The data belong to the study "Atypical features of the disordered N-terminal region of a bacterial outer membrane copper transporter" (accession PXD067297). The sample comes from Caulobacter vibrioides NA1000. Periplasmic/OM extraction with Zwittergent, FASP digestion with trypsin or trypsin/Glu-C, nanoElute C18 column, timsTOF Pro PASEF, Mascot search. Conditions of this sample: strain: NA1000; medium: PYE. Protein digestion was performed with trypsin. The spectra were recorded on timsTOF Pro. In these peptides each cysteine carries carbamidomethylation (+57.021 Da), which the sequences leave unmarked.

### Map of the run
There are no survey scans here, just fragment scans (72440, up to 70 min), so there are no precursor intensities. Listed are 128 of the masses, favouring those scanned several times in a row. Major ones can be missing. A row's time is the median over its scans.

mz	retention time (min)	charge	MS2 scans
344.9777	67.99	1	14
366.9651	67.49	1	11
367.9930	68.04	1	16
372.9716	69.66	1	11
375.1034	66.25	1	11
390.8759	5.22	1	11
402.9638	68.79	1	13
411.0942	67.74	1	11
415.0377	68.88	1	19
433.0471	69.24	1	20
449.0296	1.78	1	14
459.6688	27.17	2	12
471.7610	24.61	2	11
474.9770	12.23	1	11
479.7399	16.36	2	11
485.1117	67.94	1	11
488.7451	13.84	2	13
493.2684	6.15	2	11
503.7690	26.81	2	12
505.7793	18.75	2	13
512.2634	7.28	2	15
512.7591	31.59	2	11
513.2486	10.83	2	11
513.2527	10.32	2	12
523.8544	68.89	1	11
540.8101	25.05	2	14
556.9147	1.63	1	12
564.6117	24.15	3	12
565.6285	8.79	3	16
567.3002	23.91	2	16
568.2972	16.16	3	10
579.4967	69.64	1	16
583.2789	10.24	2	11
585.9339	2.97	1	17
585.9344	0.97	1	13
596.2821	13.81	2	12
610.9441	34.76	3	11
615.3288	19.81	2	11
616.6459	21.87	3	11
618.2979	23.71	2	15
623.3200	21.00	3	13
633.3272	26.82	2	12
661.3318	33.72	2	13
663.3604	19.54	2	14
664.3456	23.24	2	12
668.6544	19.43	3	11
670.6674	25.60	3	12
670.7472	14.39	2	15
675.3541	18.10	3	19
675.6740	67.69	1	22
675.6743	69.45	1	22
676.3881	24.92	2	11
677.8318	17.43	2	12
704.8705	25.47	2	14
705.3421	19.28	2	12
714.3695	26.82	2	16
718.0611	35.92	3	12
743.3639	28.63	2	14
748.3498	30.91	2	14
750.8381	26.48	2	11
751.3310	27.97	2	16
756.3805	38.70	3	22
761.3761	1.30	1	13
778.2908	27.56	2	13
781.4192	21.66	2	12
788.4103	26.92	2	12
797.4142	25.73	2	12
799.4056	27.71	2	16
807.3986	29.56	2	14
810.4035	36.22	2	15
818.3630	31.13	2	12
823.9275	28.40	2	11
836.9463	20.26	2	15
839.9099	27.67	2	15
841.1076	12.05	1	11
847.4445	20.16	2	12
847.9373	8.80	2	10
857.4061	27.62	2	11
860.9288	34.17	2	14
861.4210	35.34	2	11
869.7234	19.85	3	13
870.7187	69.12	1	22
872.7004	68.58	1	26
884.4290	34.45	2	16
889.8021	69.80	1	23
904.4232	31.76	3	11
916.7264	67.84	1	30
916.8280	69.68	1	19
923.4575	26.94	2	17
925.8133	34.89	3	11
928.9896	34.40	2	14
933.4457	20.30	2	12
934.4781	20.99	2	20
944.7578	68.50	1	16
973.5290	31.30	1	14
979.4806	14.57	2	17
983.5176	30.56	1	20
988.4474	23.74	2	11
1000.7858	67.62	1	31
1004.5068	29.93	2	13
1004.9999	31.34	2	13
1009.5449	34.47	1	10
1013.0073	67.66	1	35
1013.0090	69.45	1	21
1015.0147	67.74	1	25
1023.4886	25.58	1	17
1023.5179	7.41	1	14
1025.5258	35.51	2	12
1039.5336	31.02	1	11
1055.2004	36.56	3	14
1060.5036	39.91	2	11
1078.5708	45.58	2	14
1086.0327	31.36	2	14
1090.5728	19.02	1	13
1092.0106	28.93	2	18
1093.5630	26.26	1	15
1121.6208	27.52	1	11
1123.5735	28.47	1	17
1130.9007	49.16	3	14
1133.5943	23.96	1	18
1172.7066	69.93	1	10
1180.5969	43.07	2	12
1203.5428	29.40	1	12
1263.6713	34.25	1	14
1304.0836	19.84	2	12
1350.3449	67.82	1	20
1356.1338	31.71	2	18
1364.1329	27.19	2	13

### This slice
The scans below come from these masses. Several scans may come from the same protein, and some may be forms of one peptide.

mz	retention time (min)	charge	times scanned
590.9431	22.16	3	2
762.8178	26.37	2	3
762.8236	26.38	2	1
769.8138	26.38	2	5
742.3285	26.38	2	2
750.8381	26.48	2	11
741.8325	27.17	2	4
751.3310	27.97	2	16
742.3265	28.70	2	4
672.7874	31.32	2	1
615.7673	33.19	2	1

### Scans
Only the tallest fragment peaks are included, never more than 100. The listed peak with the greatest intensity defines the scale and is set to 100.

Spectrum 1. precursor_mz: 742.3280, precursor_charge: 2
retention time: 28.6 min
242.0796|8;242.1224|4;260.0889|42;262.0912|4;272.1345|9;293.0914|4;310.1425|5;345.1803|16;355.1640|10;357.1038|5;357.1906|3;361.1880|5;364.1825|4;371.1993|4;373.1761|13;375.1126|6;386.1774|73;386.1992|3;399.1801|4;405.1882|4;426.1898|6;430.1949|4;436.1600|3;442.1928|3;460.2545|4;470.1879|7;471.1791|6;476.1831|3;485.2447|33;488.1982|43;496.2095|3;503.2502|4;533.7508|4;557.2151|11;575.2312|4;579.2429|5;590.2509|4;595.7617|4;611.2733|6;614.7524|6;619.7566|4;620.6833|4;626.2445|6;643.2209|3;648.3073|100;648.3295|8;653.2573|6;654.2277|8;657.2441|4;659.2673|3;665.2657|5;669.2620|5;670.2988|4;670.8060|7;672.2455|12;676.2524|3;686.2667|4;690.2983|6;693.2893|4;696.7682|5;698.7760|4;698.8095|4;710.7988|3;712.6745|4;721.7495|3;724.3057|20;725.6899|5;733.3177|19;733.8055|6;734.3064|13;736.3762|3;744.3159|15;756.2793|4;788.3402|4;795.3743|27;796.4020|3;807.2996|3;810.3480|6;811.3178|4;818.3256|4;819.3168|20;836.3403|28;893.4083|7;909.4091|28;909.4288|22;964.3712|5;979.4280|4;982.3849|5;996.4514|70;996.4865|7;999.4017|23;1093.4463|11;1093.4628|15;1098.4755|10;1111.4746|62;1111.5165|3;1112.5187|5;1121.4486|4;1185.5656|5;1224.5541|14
Identified fragments:
272.1345,y2 +N(-17.03)R
386.1774,y3 +N
485.2447,y4 +V
648.3073,y5 +Y
795.3743,y6 +F
909.4288,y7 +N
996.4514,y8 +S
1111.4746,y9 +D
1224.5541,y10 +L
670.2988,y11(2+) +D
698.8095,y12(2+) +G
260.0889,b3 +SGD
373.1761,b4 +L
488.1982,b5 +D
575.2312,b6 +S
836.3403,b8 +NF
999.4017,b9 +Y
1098.4755,b10 +V
979.4280,y8-17
1093.4628,y9-18
690.2983,y12-17(2+)
242.0796,b3-18
355.1640,b4-18
470.1879,b5-18
557.2151,b6-18
672.2455,b7-17
818.3256,b8-18
819.3168,b8-17
982.3849,b9-17
733.3177,parent-18(2+)
733.8055,parent-17(2+)
430.1949,int. LDSN
Peptide: SGDLDSNFYVNN(-17.03)R
Confidence in the match: possible
Lower-ranked matches: SGDLDSNFYVN(-17.03)NR, unlikely
The site of the modification is ambiguous.
From: TonB dependent receptor (CCNA_03615, A0A0H3CDK2), if the peptide is right

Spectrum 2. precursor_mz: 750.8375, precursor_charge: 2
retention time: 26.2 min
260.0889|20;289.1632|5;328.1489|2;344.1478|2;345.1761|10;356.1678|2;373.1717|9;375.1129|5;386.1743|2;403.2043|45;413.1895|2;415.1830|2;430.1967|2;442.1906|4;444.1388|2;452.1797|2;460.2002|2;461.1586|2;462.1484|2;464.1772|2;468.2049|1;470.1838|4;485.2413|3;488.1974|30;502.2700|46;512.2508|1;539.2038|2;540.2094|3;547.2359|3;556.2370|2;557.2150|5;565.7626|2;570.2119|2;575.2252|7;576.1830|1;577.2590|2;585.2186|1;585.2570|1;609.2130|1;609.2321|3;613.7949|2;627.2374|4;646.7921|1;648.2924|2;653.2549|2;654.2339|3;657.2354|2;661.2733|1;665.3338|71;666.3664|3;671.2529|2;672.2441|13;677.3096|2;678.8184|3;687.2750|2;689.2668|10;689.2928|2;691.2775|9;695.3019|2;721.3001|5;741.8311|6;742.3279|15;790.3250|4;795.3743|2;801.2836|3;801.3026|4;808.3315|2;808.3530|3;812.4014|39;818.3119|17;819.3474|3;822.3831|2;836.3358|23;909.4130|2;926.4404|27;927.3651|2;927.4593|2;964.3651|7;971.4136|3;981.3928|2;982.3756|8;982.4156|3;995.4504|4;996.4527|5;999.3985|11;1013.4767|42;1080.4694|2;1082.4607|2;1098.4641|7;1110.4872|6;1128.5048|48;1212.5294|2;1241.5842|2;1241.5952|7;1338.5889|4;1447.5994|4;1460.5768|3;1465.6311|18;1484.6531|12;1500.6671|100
Identified fragments:
289.1632,y2 +NR
403.2043,y3 +N
502.2700,y4 +V
665.3338,y5 +Y
812.4014,y6 +F
926.4404,y7 +N
1013.4767,y8 +S
1128.5048,y9 +D
1241.5952,y10 +L
678.8184,y11(2+) +D
260.0889,b3 +SGD
373.1717,b4 +L
488.1974,b5 +D
575.2252,b6 +S
689.2668,b7 +N
836.3358,b8 +F
999.3985,b9 +Y
1098.4641,b10 +V
1212.5294,b11 +N
386.1743,y3-17
485.2413,y4-17
795.3743,y6-17
909.4130,y7-17
995.4504,y8-18
996.4527,y8-17
1110.4872,y9-18
556.2370,y9-17(2+)
1338.5889,y11-18
470.1838,b5-18
557.2150,b6-18
671.2529,b7-18
672.2441,b7-17
981.3928,b9-18
982.3756,b9-17
1080.4694,b10-18
345.1761,a4
460.2002,a5
547.2359,a6
661.2733,a7
971.4136,a9
741.8311,parent-18(2+)
742.3279,parent-17(2+)
1500.6671,parent
464.1772,int. DSNF
Peptide: SGDLDSNFYVNNR
Confidence in the match: confident
From: TonB dependent receptor (CCNA_03615, A0A0H3CDK2)

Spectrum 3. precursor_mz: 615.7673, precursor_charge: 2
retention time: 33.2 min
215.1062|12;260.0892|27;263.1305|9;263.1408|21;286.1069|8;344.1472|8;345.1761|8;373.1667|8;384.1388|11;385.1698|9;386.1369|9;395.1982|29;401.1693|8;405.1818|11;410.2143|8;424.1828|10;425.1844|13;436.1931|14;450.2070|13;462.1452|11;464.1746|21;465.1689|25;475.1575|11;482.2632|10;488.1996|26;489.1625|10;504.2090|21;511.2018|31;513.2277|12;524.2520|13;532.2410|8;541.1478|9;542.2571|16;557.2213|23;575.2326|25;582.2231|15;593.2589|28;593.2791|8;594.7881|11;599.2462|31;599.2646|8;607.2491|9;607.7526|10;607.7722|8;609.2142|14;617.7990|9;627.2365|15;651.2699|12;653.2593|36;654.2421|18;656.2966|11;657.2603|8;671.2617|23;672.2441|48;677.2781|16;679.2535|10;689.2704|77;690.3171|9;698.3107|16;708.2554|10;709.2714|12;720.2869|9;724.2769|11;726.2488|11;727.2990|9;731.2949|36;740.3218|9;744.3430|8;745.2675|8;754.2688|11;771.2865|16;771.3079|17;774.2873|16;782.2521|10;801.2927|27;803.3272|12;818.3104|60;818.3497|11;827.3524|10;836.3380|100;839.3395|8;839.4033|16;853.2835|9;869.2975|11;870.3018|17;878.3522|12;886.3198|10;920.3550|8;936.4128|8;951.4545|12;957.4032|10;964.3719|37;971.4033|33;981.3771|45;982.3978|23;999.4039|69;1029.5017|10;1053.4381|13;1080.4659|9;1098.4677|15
Relative to scan 2, this peptide measures about 270.14 Da lighter. The peaks in common include scan 2's b3, b4, b5, b6, b7, b8, b9 and b10. Moved by the same mass: scan 2's y5 to 395.1982 (y3 here), y6 to 542.2571 (y4 here), y7 to 656.2966 (y5 here).
Identified fragments:
395.1982,y3 +YVN
542.2571,y4 +F
656.2966,y5 +N
260.0892,b3 +SGD
373.1667,b4 +L
488.1996,b5 +D
575.2326,b6 +S
689.2704,b7 +N
836.3380,b8 +F
999.4039,b9 +Y
1098.4677,b10 +V
215.1062,y2-17
524.2520,y4-18
557.2213,b6-18
671.2617,b7-18
672.2441,b7-17
981.3771,b9-18
982.3978,b9-17
1080.4659,b10-18
345.1761,a4
971.4033,a9
607.2491,parent-17(2+)
464.1746,int. DSNF
607.7526,parent-17(2+)+i
Peptide: SGDLDSNFYVN
Confidence in the match: confident
From: TonB dependent receptor (CCNA_03615, A0A0H3CDK2)

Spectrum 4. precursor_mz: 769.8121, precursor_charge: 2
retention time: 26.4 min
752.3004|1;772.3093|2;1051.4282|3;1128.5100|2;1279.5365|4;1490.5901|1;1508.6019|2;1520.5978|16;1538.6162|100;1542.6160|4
Identified fragments:
1279.5365,y10
1538.6162,parent
Peptide: SGDLDSNFYVNNR plus a calcium ion in place of two protons (+37.947 Da), site not determined
Confidence in the match: possible
From: TonB dependent receptor (CCNA_03615, A0A0H3CDK2), if the peptide is right

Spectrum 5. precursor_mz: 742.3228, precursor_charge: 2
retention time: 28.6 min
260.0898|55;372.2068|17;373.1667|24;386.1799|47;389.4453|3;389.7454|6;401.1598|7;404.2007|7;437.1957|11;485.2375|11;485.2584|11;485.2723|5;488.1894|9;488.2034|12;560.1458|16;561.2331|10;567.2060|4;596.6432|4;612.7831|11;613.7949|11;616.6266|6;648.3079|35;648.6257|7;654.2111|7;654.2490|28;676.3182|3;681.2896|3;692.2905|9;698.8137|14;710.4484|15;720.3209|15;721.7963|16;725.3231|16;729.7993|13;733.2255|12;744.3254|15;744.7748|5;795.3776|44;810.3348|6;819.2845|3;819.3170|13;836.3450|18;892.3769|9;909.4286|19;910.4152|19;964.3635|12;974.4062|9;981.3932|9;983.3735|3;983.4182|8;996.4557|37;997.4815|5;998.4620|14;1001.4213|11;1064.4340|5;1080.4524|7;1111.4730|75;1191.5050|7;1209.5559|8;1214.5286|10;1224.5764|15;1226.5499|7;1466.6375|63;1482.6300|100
Identified fragments:
386.1799,y3 +NN(-17.03)R
485.2375,y4 +V
648.3079,y5 +Y
795.3776,y6 +F
909.4286,y7 +N
996.4557,y8 +S
1111.4730,y9 +D
1224.5764,y10 +L
612.7831,y10(2+)
698.8137,y12(2+) +GD
260.0898,b3 +SGD
373.1667,b4 +L
488.2034,b5 +D
836.3450,b8 +SNF
819.3170,b8-17
981.3932,b9-18
1080.4524,b10-18
Peptide: SGDLDSNFYVNN(-17.03)R
Confidence in the match: unlikely
Lower-ranked matches: SGDLDSNFYVN(-17.03)NR, unlikely
The site of the modification is ambiguous.
From: TonB dependent receptor (CCNA_03615, A0A0H3CDK2), if the peptide is right

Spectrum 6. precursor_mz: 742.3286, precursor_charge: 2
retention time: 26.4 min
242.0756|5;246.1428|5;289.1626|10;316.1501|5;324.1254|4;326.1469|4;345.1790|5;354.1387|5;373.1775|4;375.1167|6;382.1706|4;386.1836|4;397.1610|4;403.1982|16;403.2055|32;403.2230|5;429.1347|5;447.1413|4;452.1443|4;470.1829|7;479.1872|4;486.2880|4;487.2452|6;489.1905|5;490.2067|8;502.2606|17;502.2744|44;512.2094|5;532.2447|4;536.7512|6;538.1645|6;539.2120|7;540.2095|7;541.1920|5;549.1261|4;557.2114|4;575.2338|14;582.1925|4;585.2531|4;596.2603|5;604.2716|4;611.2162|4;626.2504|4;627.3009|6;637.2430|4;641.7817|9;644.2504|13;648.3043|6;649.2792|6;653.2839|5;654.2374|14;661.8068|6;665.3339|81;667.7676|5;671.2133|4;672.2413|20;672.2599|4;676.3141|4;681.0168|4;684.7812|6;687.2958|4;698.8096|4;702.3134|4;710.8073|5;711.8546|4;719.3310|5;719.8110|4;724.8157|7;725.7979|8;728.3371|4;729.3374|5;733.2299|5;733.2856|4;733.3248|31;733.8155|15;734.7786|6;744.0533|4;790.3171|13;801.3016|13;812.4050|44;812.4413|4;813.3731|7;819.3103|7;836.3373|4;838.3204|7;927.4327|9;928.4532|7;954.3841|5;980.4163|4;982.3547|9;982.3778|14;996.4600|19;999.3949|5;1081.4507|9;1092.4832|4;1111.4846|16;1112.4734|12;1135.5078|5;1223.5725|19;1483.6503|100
Against scan 2, this peptide measures about 17.02 Da lighter. The peaks in common include that scan's b4, b6, y2, y3, y4, y5 and y6. Moved by the same mass: that scan's b7 to 672.2413, b8 to 819.3103, b9 to 982.3778, b10 to 1081.4507, y8 to 996.4600.
Identified fragments:
289.1626,y2 +NR
403.2055,y3 +N
502.2744,y4 +V
665.3339,y5 +Y
812.4050,y6 +F
996.4600,y8 +SN(-17.03)
1111.4846,y9 +D
698.8096,y12(2+) +GDL
373.1775,b4
575.2338,b6 +DS
672.2413,b7 +N(-17.03)
819.3103,b8 +F
982.3778,b9 +Y
1081.4507,b10 +V
386.1836,y3-17
648.3043,y5-17
604.2716,y10-17(2+)
242.0756,b3-18
470.1829,b5-18
557.2114,b6-18
654.2374,b7-18
801.3016,b8-18
345.1790,a4
644.2504,a7
954.3841,a9
733.3248,parent-18(2+)
733.8155,parent-17(2+)
1483.6503,parent
316.1501,int. LDS
Peptide: SGDLDSN(-17.03)FYVNNR
Confidence in the match: probable
From: TonB dependent receptor (CCNA_03615, A0A0H3CDK2)

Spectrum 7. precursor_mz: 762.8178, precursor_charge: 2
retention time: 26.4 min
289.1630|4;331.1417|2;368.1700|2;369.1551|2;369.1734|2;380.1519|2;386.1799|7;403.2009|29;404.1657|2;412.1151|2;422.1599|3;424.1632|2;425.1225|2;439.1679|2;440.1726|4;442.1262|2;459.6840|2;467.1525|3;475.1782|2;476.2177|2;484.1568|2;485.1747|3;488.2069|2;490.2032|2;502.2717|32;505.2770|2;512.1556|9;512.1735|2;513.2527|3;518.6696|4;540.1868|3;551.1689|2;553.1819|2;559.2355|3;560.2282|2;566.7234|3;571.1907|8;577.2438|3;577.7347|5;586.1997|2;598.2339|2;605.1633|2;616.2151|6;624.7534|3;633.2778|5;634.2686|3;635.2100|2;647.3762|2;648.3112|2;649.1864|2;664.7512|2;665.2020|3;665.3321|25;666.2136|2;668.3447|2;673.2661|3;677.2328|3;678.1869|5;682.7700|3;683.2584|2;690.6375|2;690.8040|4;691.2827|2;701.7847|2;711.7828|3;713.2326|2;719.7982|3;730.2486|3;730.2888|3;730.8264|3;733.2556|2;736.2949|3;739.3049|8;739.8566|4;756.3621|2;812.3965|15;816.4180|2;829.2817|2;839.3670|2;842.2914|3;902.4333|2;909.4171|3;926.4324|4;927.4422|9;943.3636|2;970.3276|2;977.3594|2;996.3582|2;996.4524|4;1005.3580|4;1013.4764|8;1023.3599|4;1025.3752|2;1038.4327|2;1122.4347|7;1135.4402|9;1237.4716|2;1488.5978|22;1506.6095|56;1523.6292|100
Against scan 2, the neutral mass is about 23.96 Da heavier. The peaks in common include that scan's y2, y3, y4, y5, y6, y7 and y8. Shifted by that mass, divided by the ion's charge: scan 2's b5 to 512.1556, b7 to 713.2326, b9 to 1023.3599, b10 to 1122.4347, y11(2+) to 690.8040.
Identified fragments:
289.1630,y2 +NR
403.2009,y3 +N
502.2717,y4 +V
665.3321,y5 +Y
812.3965,y6 +F
926.4324,y7 +N
1013.4764,y8 +S
690.8040,y11(2+) +D(+23.96)LD
512.1556,b5
713.2326,b7 +SN
1023.3599,b9 +FY
1122.4347,b10 +V
386.1799,y3-17
648.3112,y5-17
909.4171,y7-17
996.4524,y8-17
842.2914,b8-18
1005.3580,b9-18
484.1568,a5
425.1225,int. GD(+23.96)LD
Peptide: SGDLDSNFYVNNR with an aluminium ion in place of three protons (+23.958 Da) (unlocalised)
Confidence in the match: probable
From: TonB dependent receptor (CCNA_03615, A0A0H3CDK2)

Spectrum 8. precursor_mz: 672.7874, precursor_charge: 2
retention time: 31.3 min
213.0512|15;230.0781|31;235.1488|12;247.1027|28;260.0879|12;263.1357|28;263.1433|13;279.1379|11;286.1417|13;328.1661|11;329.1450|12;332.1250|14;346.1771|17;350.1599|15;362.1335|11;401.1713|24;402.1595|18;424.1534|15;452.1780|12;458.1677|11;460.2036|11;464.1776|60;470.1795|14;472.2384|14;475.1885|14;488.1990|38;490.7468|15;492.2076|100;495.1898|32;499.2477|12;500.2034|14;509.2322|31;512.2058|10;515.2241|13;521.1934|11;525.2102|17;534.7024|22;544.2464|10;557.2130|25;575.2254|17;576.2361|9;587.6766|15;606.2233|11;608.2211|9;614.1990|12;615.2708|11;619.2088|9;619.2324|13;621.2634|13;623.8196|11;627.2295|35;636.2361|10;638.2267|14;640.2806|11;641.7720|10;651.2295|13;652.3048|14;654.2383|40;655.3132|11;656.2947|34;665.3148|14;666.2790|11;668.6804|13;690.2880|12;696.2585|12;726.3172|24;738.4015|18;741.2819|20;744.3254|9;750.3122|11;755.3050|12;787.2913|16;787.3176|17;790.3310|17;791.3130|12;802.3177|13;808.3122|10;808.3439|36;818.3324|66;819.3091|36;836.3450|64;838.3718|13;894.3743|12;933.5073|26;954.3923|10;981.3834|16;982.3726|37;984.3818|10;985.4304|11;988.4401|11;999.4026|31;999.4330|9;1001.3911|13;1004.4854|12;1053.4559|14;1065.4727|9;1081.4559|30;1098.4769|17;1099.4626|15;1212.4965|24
Against scan 3, the neutral mass is about 114.04 Da heavier. Recurring here: that scan's b3, b5, b6, b8, b9 and b10. Shifted by that mass: that scan's y3 to 509.2322 (y4 here), y4 to 656.2947 (y5 here).
Identified fragments:
247.1027,y2 +NN
346.1771,y3 +V
509.2322,y4 +Y
656.2947,y5 +F
260.0879,b3 +SGD
488.1990,b5 +LD
575.2254,b6 +S
836.3450,b8 +NF
999.4026,b9 +Y
1098.4769,b10 +V
1212.4965,b11 +N
230.0781,y2-17
329.1450,y3-17
492.2076,y4-17
954.3923,y8-18
470.1795,b5-18
557.2130,b6-18
818.3324,b8-18
819.3091,b8-17
981.3834,b9-18
982.3726,b9-17
1081.4559,b10-17
460.2036,a5
808.3439,a8
464.1776,int. DSNF
Peptide: SGDLDSNFYVNN
Confidence in the match: confident
From: TonB dependent receptor (CCNA_03615, A0A0H3CDK2)

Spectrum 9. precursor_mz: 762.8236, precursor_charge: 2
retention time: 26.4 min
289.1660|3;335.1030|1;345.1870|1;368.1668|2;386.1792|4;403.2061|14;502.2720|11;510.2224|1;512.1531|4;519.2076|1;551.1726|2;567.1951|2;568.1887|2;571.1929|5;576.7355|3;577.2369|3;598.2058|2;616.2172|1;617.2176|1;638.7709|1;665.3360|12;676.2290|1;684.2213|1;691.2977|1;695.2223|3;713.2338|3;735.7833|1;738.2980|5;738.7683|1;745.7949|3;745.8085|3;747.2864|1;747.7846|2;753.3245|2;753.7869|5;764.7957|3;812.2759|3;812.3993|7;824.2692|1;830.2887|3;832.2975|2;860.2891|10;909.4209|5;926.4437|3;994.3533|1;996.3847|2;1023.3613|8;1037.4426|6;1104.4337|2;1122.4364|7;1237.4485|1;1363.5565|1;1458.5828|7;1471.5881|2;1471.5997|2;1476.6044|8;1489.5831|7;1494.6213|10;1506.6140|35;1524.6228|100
The same precursor as scan 7 and at about the same time. A modification may sit on another residue here, which would move the fragments between the two sites. Shared peaks include that scan's b9, b10, y2, y3, y4, y5, y6 and y7.
Identified fragments:
289.1660,y2 +NR
403.2061,y3 +N
502.2720,y4 +V
665.3360,y5 +Y
812.3993,y6 +F
926.4437,y7 +N
576.7355,y9(2+) +D(+23.96)S
512.1531,b5
713.2338,b7 +SN
860.2891,b8 +F
1023.3613,b9 +Y
1122.4364,b10 +V
386.1792,y3-17
909.4209,y7-17
1363.5565,y11-17
695.2223,b7-18
1104.4337,b10-18
1524.6228,parent
577.2369,y9(2+)+i
Peptide: SGDLDSNFYVNNR with an aluminium ion in place of three protons (+23.958 Da) (unlocalised)
Confidence in the match: probable
From: TonB dependent receptor (CCNA_03615, A0A0H3CDK2)

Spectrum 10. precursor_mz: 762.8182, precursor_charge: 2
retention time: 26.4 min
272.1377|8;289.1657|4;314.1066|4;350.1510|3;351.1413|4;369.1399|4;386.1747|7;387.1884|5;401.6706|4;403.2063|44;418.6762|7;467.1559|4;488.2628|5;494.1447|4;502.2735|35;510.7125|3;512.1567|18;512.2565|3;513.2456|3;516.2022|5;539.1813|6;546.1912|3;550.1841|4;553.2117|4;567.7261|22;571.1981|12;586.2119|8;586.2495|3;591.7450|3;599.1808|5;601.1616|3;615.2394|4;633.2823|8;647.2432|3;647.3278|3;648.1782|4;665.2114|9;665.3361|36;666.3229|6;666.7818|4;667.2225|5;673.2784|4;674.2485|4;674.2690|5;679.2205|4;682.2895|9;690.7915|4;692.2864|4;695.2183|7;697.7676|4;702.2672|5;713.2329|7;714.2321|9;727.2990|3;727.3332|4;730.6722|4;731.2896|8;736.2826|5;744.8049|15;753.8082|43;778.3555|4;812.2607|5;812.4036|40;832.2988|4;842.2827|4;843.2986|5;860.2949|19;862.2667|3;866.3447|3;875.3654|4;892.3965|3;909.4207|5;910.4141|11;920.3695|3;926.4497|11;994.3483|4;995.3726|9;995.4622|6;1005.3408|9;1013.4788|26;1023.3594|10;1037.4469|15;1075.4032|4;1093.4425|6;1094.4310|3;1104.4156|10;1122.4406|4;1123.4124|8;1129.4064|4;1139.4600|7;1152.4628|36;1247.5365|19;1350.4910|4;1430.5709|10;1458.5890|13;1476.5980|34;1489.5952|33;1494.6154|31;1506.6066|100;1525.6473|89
The same precursor as scan 7 and at about the same time. A modification may sit on another residue here, which would move the fragments between the two sites. Shared peaks include that scan's y2, y3, y4, y5, y6, y7, y8 and y11(2+).
Identified fragments:
289.1657,y2 +NR
403.2063,y3 +N
502.2735,y4 +V
665.3361,y5 +Y
812.4036,y6 +F
926.4497,y7 +N
1013.4788,y8 +S
1152.4628,y9 +D(+23.96)
633.2823,y10(2+) +L
690.7915,y11(2+) +D
512.1567,b5
599.1808,b6 +S
713.2329,b7 +N
860.2949,b8 +F
1023.3594,b9 +Y
1122.4406,b10 +V
272.1377,y2-17
386.1747,y3-17
909.4207,y7-17
995.4622,y8-18
567.7261,y9-18(2+)
1247.5365,y10-18
494.1447,b5-18
695.2183,b7-18
842.2827,b8-18
1005.3408,b9-18
1104.4156,b10-18
571.1981,a6
995.3726,a9
1094.4310,a10
753.8082,parent-18(2+)
Peptide: SGDLDSNFYVNNR and an aluminium ion in place of three protons (+23.958 Da), position not fixed by the fragments
Confidence in the match: probable
From: TonB dependent receptor (CCNA_03615, A0A0H3CDK2)

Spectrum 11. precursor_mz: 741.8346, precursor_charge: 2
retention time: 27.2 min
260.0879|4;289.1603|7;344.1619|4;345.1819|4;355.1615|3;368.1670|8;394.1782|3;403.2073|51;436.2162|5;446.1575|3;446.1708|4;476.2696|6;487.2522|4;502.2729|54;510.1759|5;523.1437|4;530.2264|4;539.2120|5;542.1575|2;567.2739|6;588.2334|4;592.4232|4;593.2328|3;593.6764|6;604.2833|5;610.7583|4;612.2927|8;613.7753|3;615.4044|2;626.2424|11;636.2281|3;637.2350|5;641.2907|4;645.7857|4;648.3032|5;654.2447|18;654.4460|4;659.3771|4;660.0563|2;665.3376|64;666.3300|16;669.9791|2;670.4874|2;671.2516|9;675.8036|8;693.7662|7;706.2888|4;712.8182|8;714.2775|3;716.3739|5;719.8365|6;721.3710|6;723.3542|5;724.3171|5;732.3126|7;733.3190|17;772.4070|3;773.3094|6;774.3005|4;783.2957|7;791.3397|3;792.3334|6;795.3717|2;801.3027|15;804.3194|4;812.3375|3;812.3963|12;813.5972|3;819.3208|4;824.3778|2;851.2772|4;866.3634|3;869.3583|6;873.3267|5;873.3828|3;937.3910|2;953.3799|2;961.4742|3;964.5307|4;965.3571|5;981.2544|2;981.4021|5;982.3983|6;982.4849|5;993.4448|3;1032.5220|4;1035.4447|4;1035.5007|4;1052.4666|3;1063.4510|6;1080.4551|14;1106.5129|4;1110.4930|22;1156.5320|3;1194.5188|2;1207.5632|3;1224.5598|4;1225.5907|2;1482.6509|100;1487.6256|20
Relative to scan 2, this peptide measures about 18.01 Da lighter. Recurring here: scan 2's b3, y2, y3, y4, y5 and y6. Moved by the same mass: scan 2's b7 to 671.2516, b9 to 981.4021, b10 to 1080.4551, b11 to 1194.5188, y9 to 1110.4930.
Identified fragments:
289.1603,y2 +NR
403.2073,y3 +N
502.2729,y4 +V
665.3376,y5 +Y
812.3963,y6 +F
1110.4930,y9 +D(-18.01)SN
612.2927,y10(2+) +L
260.0879,b3 +SGD
671.2516,b7
981.4021,b9 +FY
1080.4551,b10 +V
1194.5188,b11 +N
648.3032,y5-17
795.3717,y6-17
355.1615,b4-18
539.2120,b6-18
654.2447,b7-17
801.3027,b8-17
1063.4510,b10-17
1052.4666,a10
733.3190,parent-17(2+)
1482.6509,parent
982.3983,b9+i
Peptide: SGDLD(-18.01)SNFYVNNR
Confidence in the match: possible
Lower-ranked matches: SGDLDS(-18.01)NFYVNNR, possible
The site of the modification is ambiguous.
From: TonB dependent receptor (CCNA_03615, A0A0H3CDK2)

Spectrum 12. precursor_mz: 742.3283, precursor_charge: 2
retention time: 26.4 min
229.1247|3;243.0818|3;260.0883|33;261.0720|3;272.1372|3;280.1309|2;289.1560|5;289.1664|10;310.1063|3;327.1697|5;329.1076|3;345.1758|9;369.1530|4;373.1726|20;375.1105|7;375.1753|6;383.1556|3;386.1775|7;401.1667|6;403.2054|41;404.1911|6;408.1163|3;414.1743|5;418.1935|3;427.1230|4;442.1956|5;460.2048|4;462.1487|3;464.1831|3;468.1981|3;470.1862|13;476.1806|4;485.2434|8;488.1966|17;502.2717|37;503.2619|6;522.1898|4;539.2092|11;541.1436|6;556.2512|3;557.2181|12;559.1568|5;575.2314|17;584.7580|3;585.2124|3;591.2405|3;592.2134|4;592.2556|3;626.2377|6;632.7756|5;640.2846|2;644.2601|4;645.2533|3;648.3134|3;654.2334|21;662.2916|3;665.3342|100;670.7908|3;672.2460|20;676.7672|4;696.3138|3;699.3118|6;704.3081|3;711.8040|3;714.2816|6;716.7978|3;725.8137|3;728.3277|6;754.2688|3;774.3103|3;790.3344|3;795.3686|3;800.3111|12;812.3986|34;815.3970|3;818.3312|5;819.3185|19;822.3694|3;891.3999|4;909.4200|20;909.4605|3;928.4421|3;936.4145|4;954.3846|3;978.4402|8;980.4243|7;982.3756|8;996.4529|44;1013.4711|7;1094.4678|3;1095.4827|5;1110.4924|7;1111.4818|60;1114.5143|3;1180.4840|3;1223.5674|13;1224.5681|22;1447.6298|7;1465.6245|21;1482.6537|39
The same precursor as scan 6 and at about the same time. Shared peaks include that scan's b9, y2, y3, y4, y5, y6, y8 and y9.
Identified fragments:
289.1664,y2 +NR
403.2054,y3 +N
502.2717,y4 +V
665.3342,y5 +Y
812.3986,y6 +F
909.4200,y7 +N(-17.03)
996.4529,y8 +S
1111.4818,y9 +D
556.2512,y9(2+)
1224.5681,y10 +L
260.0883,b3 +SGD
373.1726,b4 +L
488.1966,b5 +D
575.2314,b6 +S
672.2460,b7 +N(-17.03)
819.3185,b8 +F
982.3756,b9 +Y
272.1372,y2-17
386.1775,y3-17
485.2434,y4-17
648.3134,y5-17
795.3686,y6-17
978.4402,y8-18
1094.4678,y9-17
470.1862,b5-18
557.2181,b6-18
654.2334,b7-18
345.1758,a4
460.2048,a5
954.3846,a9
401.1667,int. GDLD
Peptide: SGDLDSN(-17.03)FYVNNR
Confidence in the match: probable
From: TonB dependent receptor (CCNA_03615, A0A0H3CDK2)

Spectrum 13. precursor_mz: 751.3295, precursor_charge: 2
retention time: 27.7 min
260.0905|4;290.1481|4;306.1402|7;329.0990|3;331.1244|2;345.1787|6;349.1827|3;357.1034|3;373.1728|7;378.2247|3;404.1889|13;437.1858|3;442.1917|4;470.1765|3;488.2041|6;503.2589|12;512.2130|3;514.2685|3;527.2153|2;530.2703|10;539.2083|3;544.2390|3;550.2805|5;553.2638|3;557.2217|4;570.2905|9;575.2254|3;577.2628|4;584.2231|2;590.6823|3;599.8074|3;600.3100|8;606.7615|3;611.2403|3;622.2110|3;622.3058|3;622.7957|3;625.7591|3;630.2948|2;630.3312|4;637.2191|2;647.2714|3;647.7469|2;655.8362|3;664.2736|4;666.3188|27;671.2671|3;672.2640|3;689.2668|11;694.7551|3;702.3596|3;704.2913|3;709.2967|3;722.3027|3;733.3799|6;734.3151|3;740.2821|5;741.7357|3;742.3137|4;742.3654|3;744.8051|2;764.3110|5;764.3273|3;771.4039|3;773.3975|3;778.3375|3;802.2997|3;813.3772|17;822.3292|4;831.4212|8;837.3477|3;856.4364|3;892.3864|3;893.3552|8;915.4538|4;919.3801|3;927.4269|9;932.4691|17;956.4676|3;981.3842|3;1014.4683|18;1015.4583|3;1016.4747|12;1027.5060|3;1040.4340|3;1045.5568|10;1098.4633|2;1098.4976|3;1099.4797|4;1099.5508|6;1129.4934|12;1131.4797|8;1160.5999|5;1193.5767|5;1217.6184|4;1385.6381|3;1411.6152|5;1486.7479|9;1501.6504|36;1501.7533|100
Against scan 2, this peptide measures about 0.98 Da heavier. Shared peaks include scan 2's b3, b4, b5, b6, b7 and b10. Moved by the same mass: that scan's y2 to 290.1481, y3 to 404.1889, y4 to 503.2589, y5 to 666.3188, y6 to 813.3772.
Identified fragments:
290.1481,y2 +N(+0.98)R
404.1889,y3 +N
503.2589,y4 +V
666.3188,y5 +Y
813.3772,y6 +F
927.4269,y7 +N
1014.4683,y8 +S
1129.4934,y9 +D
260.0905,b3 +SGD
373.1728,b4 +L
488.2041,b5 +D
575.2254,b6 +S
689.2668,b7 +N
1098.4633,b10 +FYV
557.2217,b6-18
671.2671,b7-18
981.3842,b9-18
345.1787,a4
742.3137,parent-18(2+)
1501.6504,parent
512.2130,int. SNFY
Peptide: SGDLDSNFYVNN(+0.98)R
Confidence in the match: probable
From: TonB dependent receptor (CCNA_03615, A0A0H3CDK2)

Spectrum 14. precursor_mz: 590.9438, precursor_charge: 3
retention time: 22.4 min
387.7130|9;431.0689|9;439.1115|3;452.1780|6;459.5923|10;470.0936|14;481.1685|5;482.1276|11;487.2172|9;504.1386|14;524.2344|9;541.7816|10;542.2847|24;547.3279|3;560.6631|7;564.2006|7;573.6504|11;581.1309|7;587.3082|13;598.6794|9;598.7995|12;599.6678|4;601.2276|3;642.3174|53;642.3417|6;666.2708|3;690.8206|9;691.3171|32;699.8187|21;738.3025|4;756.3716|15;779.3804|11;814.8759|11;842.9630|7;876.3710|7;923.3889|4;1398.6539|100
Identified fragments:
541.7816,y9(2+)
598.7995,y10(2+) +N
642.3174,y11(2+) +S
1398.6539,y12 +D
756.3716,y13(2+) +L
542.2847,y5-17
690.8206,y12-18(2+)
691.3171,y12-17(2+)
Peptide: SGDLDSNFYVNNRGGR
Confidence in the match: probable
From: TonB dependent receptor (CCNA_03615, A0A0H3CDK2)

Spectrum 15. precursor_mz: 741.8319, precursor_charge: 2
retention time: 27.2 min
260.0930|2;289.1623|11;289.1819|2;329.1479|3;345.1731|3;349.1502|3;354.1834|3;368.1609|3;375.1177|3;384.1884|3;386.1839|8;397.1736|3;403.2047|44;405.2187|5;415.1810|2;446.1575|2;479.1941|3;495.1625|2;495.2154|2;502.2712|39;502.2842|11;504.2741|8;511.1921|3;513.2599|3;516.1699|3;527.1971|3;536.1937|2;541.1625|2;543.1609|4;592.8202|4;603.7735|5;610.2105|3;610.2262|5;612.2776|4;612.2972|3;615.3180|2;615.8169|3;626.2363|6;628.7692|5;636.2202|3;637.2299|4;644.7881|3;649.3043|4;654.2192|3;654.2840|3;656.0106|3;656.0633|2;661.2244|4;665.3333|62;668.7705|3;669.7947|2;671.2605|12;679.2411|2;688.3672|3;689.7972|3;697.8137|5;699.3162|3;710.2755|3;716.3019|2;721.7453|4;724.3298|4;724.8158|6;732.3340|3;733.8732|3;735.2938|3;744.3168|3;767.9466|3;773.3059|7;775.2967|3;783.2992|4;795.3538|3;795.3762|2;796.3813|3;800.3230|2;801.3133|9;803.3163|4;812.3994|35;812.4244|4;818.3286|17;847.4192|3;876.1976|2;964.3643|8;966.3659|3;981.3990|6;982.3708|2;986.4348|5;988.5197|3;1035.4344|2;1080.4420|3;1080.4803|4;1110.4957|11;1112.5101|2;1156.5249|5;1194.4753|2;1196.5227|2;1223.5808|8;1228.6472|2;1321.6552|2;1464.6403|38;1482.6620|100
Against scan 2, the neutral mass is about 18.01 Da lighter. The peaks in common include that scan's y2, y3, y4, y5 and y6. Moved by the same mass: scan 2's b7 to 671.2605, b8 to 818.3286, b9 to 981.3990, y9 to 1110.4957, y10 to 1223.5808.
Identified fragments:
289.1623,y2 +NR
403.2047,y3 +N
502.2712,y4 +V
665.3333,y5 +Y
812.3994,y6 +F
1110.4957,y9 +D(-18.01)SN
1223.5808,y10 +L
612.2972,y10(2+)
669.7947,y11(2+) +D
671.2605,b7
818.3286,b8 +F
981.3990,b9 +Y
1080.4803,b10 +V
386.1839,y3-17
795.3762,y6-17
603.7735,y10-17(2+)
689.7972,y12-17(2+)
800.3230,b8-18
801.3133,b8-17
964.3643,b9-17
1482.6620,parent
349.1502,int. SNF
Peptide: SGDLD(-18.01)SNFYVNNR
Confidence in the match: possible
Lower-ranked matches: SGDLDS(-18.01)NFYVNNR, unlikely
The site of the modification is ambiguous.
From: TonB dependent receptor (CCNA_03615, A0A0H3CDK2)

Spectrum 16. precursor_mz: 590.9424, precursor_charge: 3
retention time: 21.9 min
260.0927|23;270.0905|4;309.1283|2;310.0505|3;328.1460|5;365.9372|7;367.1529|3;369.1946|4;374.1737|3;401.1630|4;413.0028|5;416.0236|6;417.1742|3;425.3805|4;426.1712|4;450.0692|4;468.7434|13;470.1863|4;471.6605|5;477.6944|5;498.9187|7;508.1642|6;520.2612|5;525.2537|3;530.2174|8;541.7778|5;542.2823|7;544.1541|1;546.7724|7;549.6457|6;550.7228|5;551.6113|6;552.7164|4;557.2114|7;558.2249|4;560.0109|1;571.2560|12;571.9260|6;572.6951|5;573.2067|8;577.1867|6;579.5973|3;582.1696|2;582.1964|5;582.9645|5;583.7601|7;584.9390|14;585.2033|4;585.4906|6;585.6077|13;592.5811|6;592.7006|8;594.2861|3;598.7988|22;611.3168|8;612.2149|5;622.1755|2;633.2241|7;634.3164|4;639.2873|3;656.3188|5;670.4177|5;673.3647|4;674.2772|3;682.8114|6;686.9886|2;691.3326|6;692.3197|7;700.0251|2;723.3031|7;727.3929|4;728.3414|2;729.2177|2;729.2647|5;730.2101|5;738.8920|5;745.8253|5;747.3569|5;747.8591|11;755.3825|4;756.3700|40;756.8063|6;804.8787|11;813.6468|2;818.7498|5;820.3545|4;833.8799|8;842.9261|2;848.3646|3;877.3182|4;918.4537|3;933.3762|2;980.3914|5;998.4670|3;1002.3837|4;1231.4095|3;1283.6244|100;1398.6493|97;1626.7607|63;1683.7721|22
The same precursor as scan 14 and at about the same time. Shared peaks include that scan's y9(2+), y10(2+), y12 and y13(2+).
Identified fragments:
541.7778,y9(2+)
598.7988,y10(2+) +N
1283.6244,y11 +S
1398.6493,y12 +D
756.3700,y13(2+) +L
1626.7607,y14 +D
1683.7721,y15 +G
542.2823,y5-17
656.3188,y6-17
755.3825,y7-17
918.4537,y8-17
747.8591,y13-17(2+)
804.8787,y14-18(2+)
833.8799,y15-17(2+)
470.1863,b5-18
584.9390,parent-18(3+)
401.1630,int. GDLD
Peptide: SGDLDSNFYVNNRGGR
Confidence in the match: probable
From: TonB dependent receptor (CCNA_03615, A0A0H3CDK2)

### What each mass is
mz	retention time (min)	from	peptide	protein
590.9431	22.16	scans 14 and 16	SGDLDSNFYVNNRGGR	TonB dependent receptor (A0A0H3CDK2)
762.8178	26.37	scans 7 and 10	SGDLDSNFYVNNR + an aluminium ion in place of three protons (+23.958 Da) (site open)	TonB dependent receptor (A0A0H3CDK2)
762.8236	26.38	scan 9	SGDLDSNFYVNNR + an aluminium ion in place of three protons (+23.958 Da) (site open)	TonB dependent receptor (A0A0H3CDK2)
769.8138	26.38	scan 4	SGDLDSNFYVNNR and a calcium ion in place of two protons (+37.947 Da), position not fixed by the fragments (only a guess)	TonB dependent receptor (A0A0H3CDK2), if the peptide is right
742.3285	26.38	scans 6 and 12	SGDLDSN(-17.03)FYVNNR	TonB dependent receptor (A0A0H3CDK2)
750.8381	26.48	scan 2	SGDLDSNFYVNNR	TonB dependent receptor (A0A0H3CDK2)
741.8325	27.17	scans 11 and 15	SGDLD(-18.01)SNFYVNNR (site uncertain)	TonB dependent receptor (A0A0H3CDK2)
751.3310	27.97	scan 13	SGDLDSNFYVNN(+0.98)R	TonB dependent receptor (A0A0H3CDK2)
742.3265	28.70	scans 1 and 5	SGDLDSNFYVNN(-17.03)R (only a guess)	TonB dependent receptor (A0A0H3CDK2), if the peptide is right
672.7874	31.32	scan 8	SGDLDSNFYVNN	TonB dependent receptor (A0A0H3CDK2)
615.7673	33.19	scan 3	SGDLDSNFYVN	TonB dependent receptor (A0A0H3CDK2)

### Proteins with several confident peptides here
- Scans 2, 3, 6, 7, 8, 9, 10, 11, 12, 13, 14, 15 and 16: 4 peptides of TonB dependent receptor (CCNA_03615, A0A0H3CDK2). These scans cover residues 361-376 of its 686 residues. Scans 1, 4 and 5 may belong here too.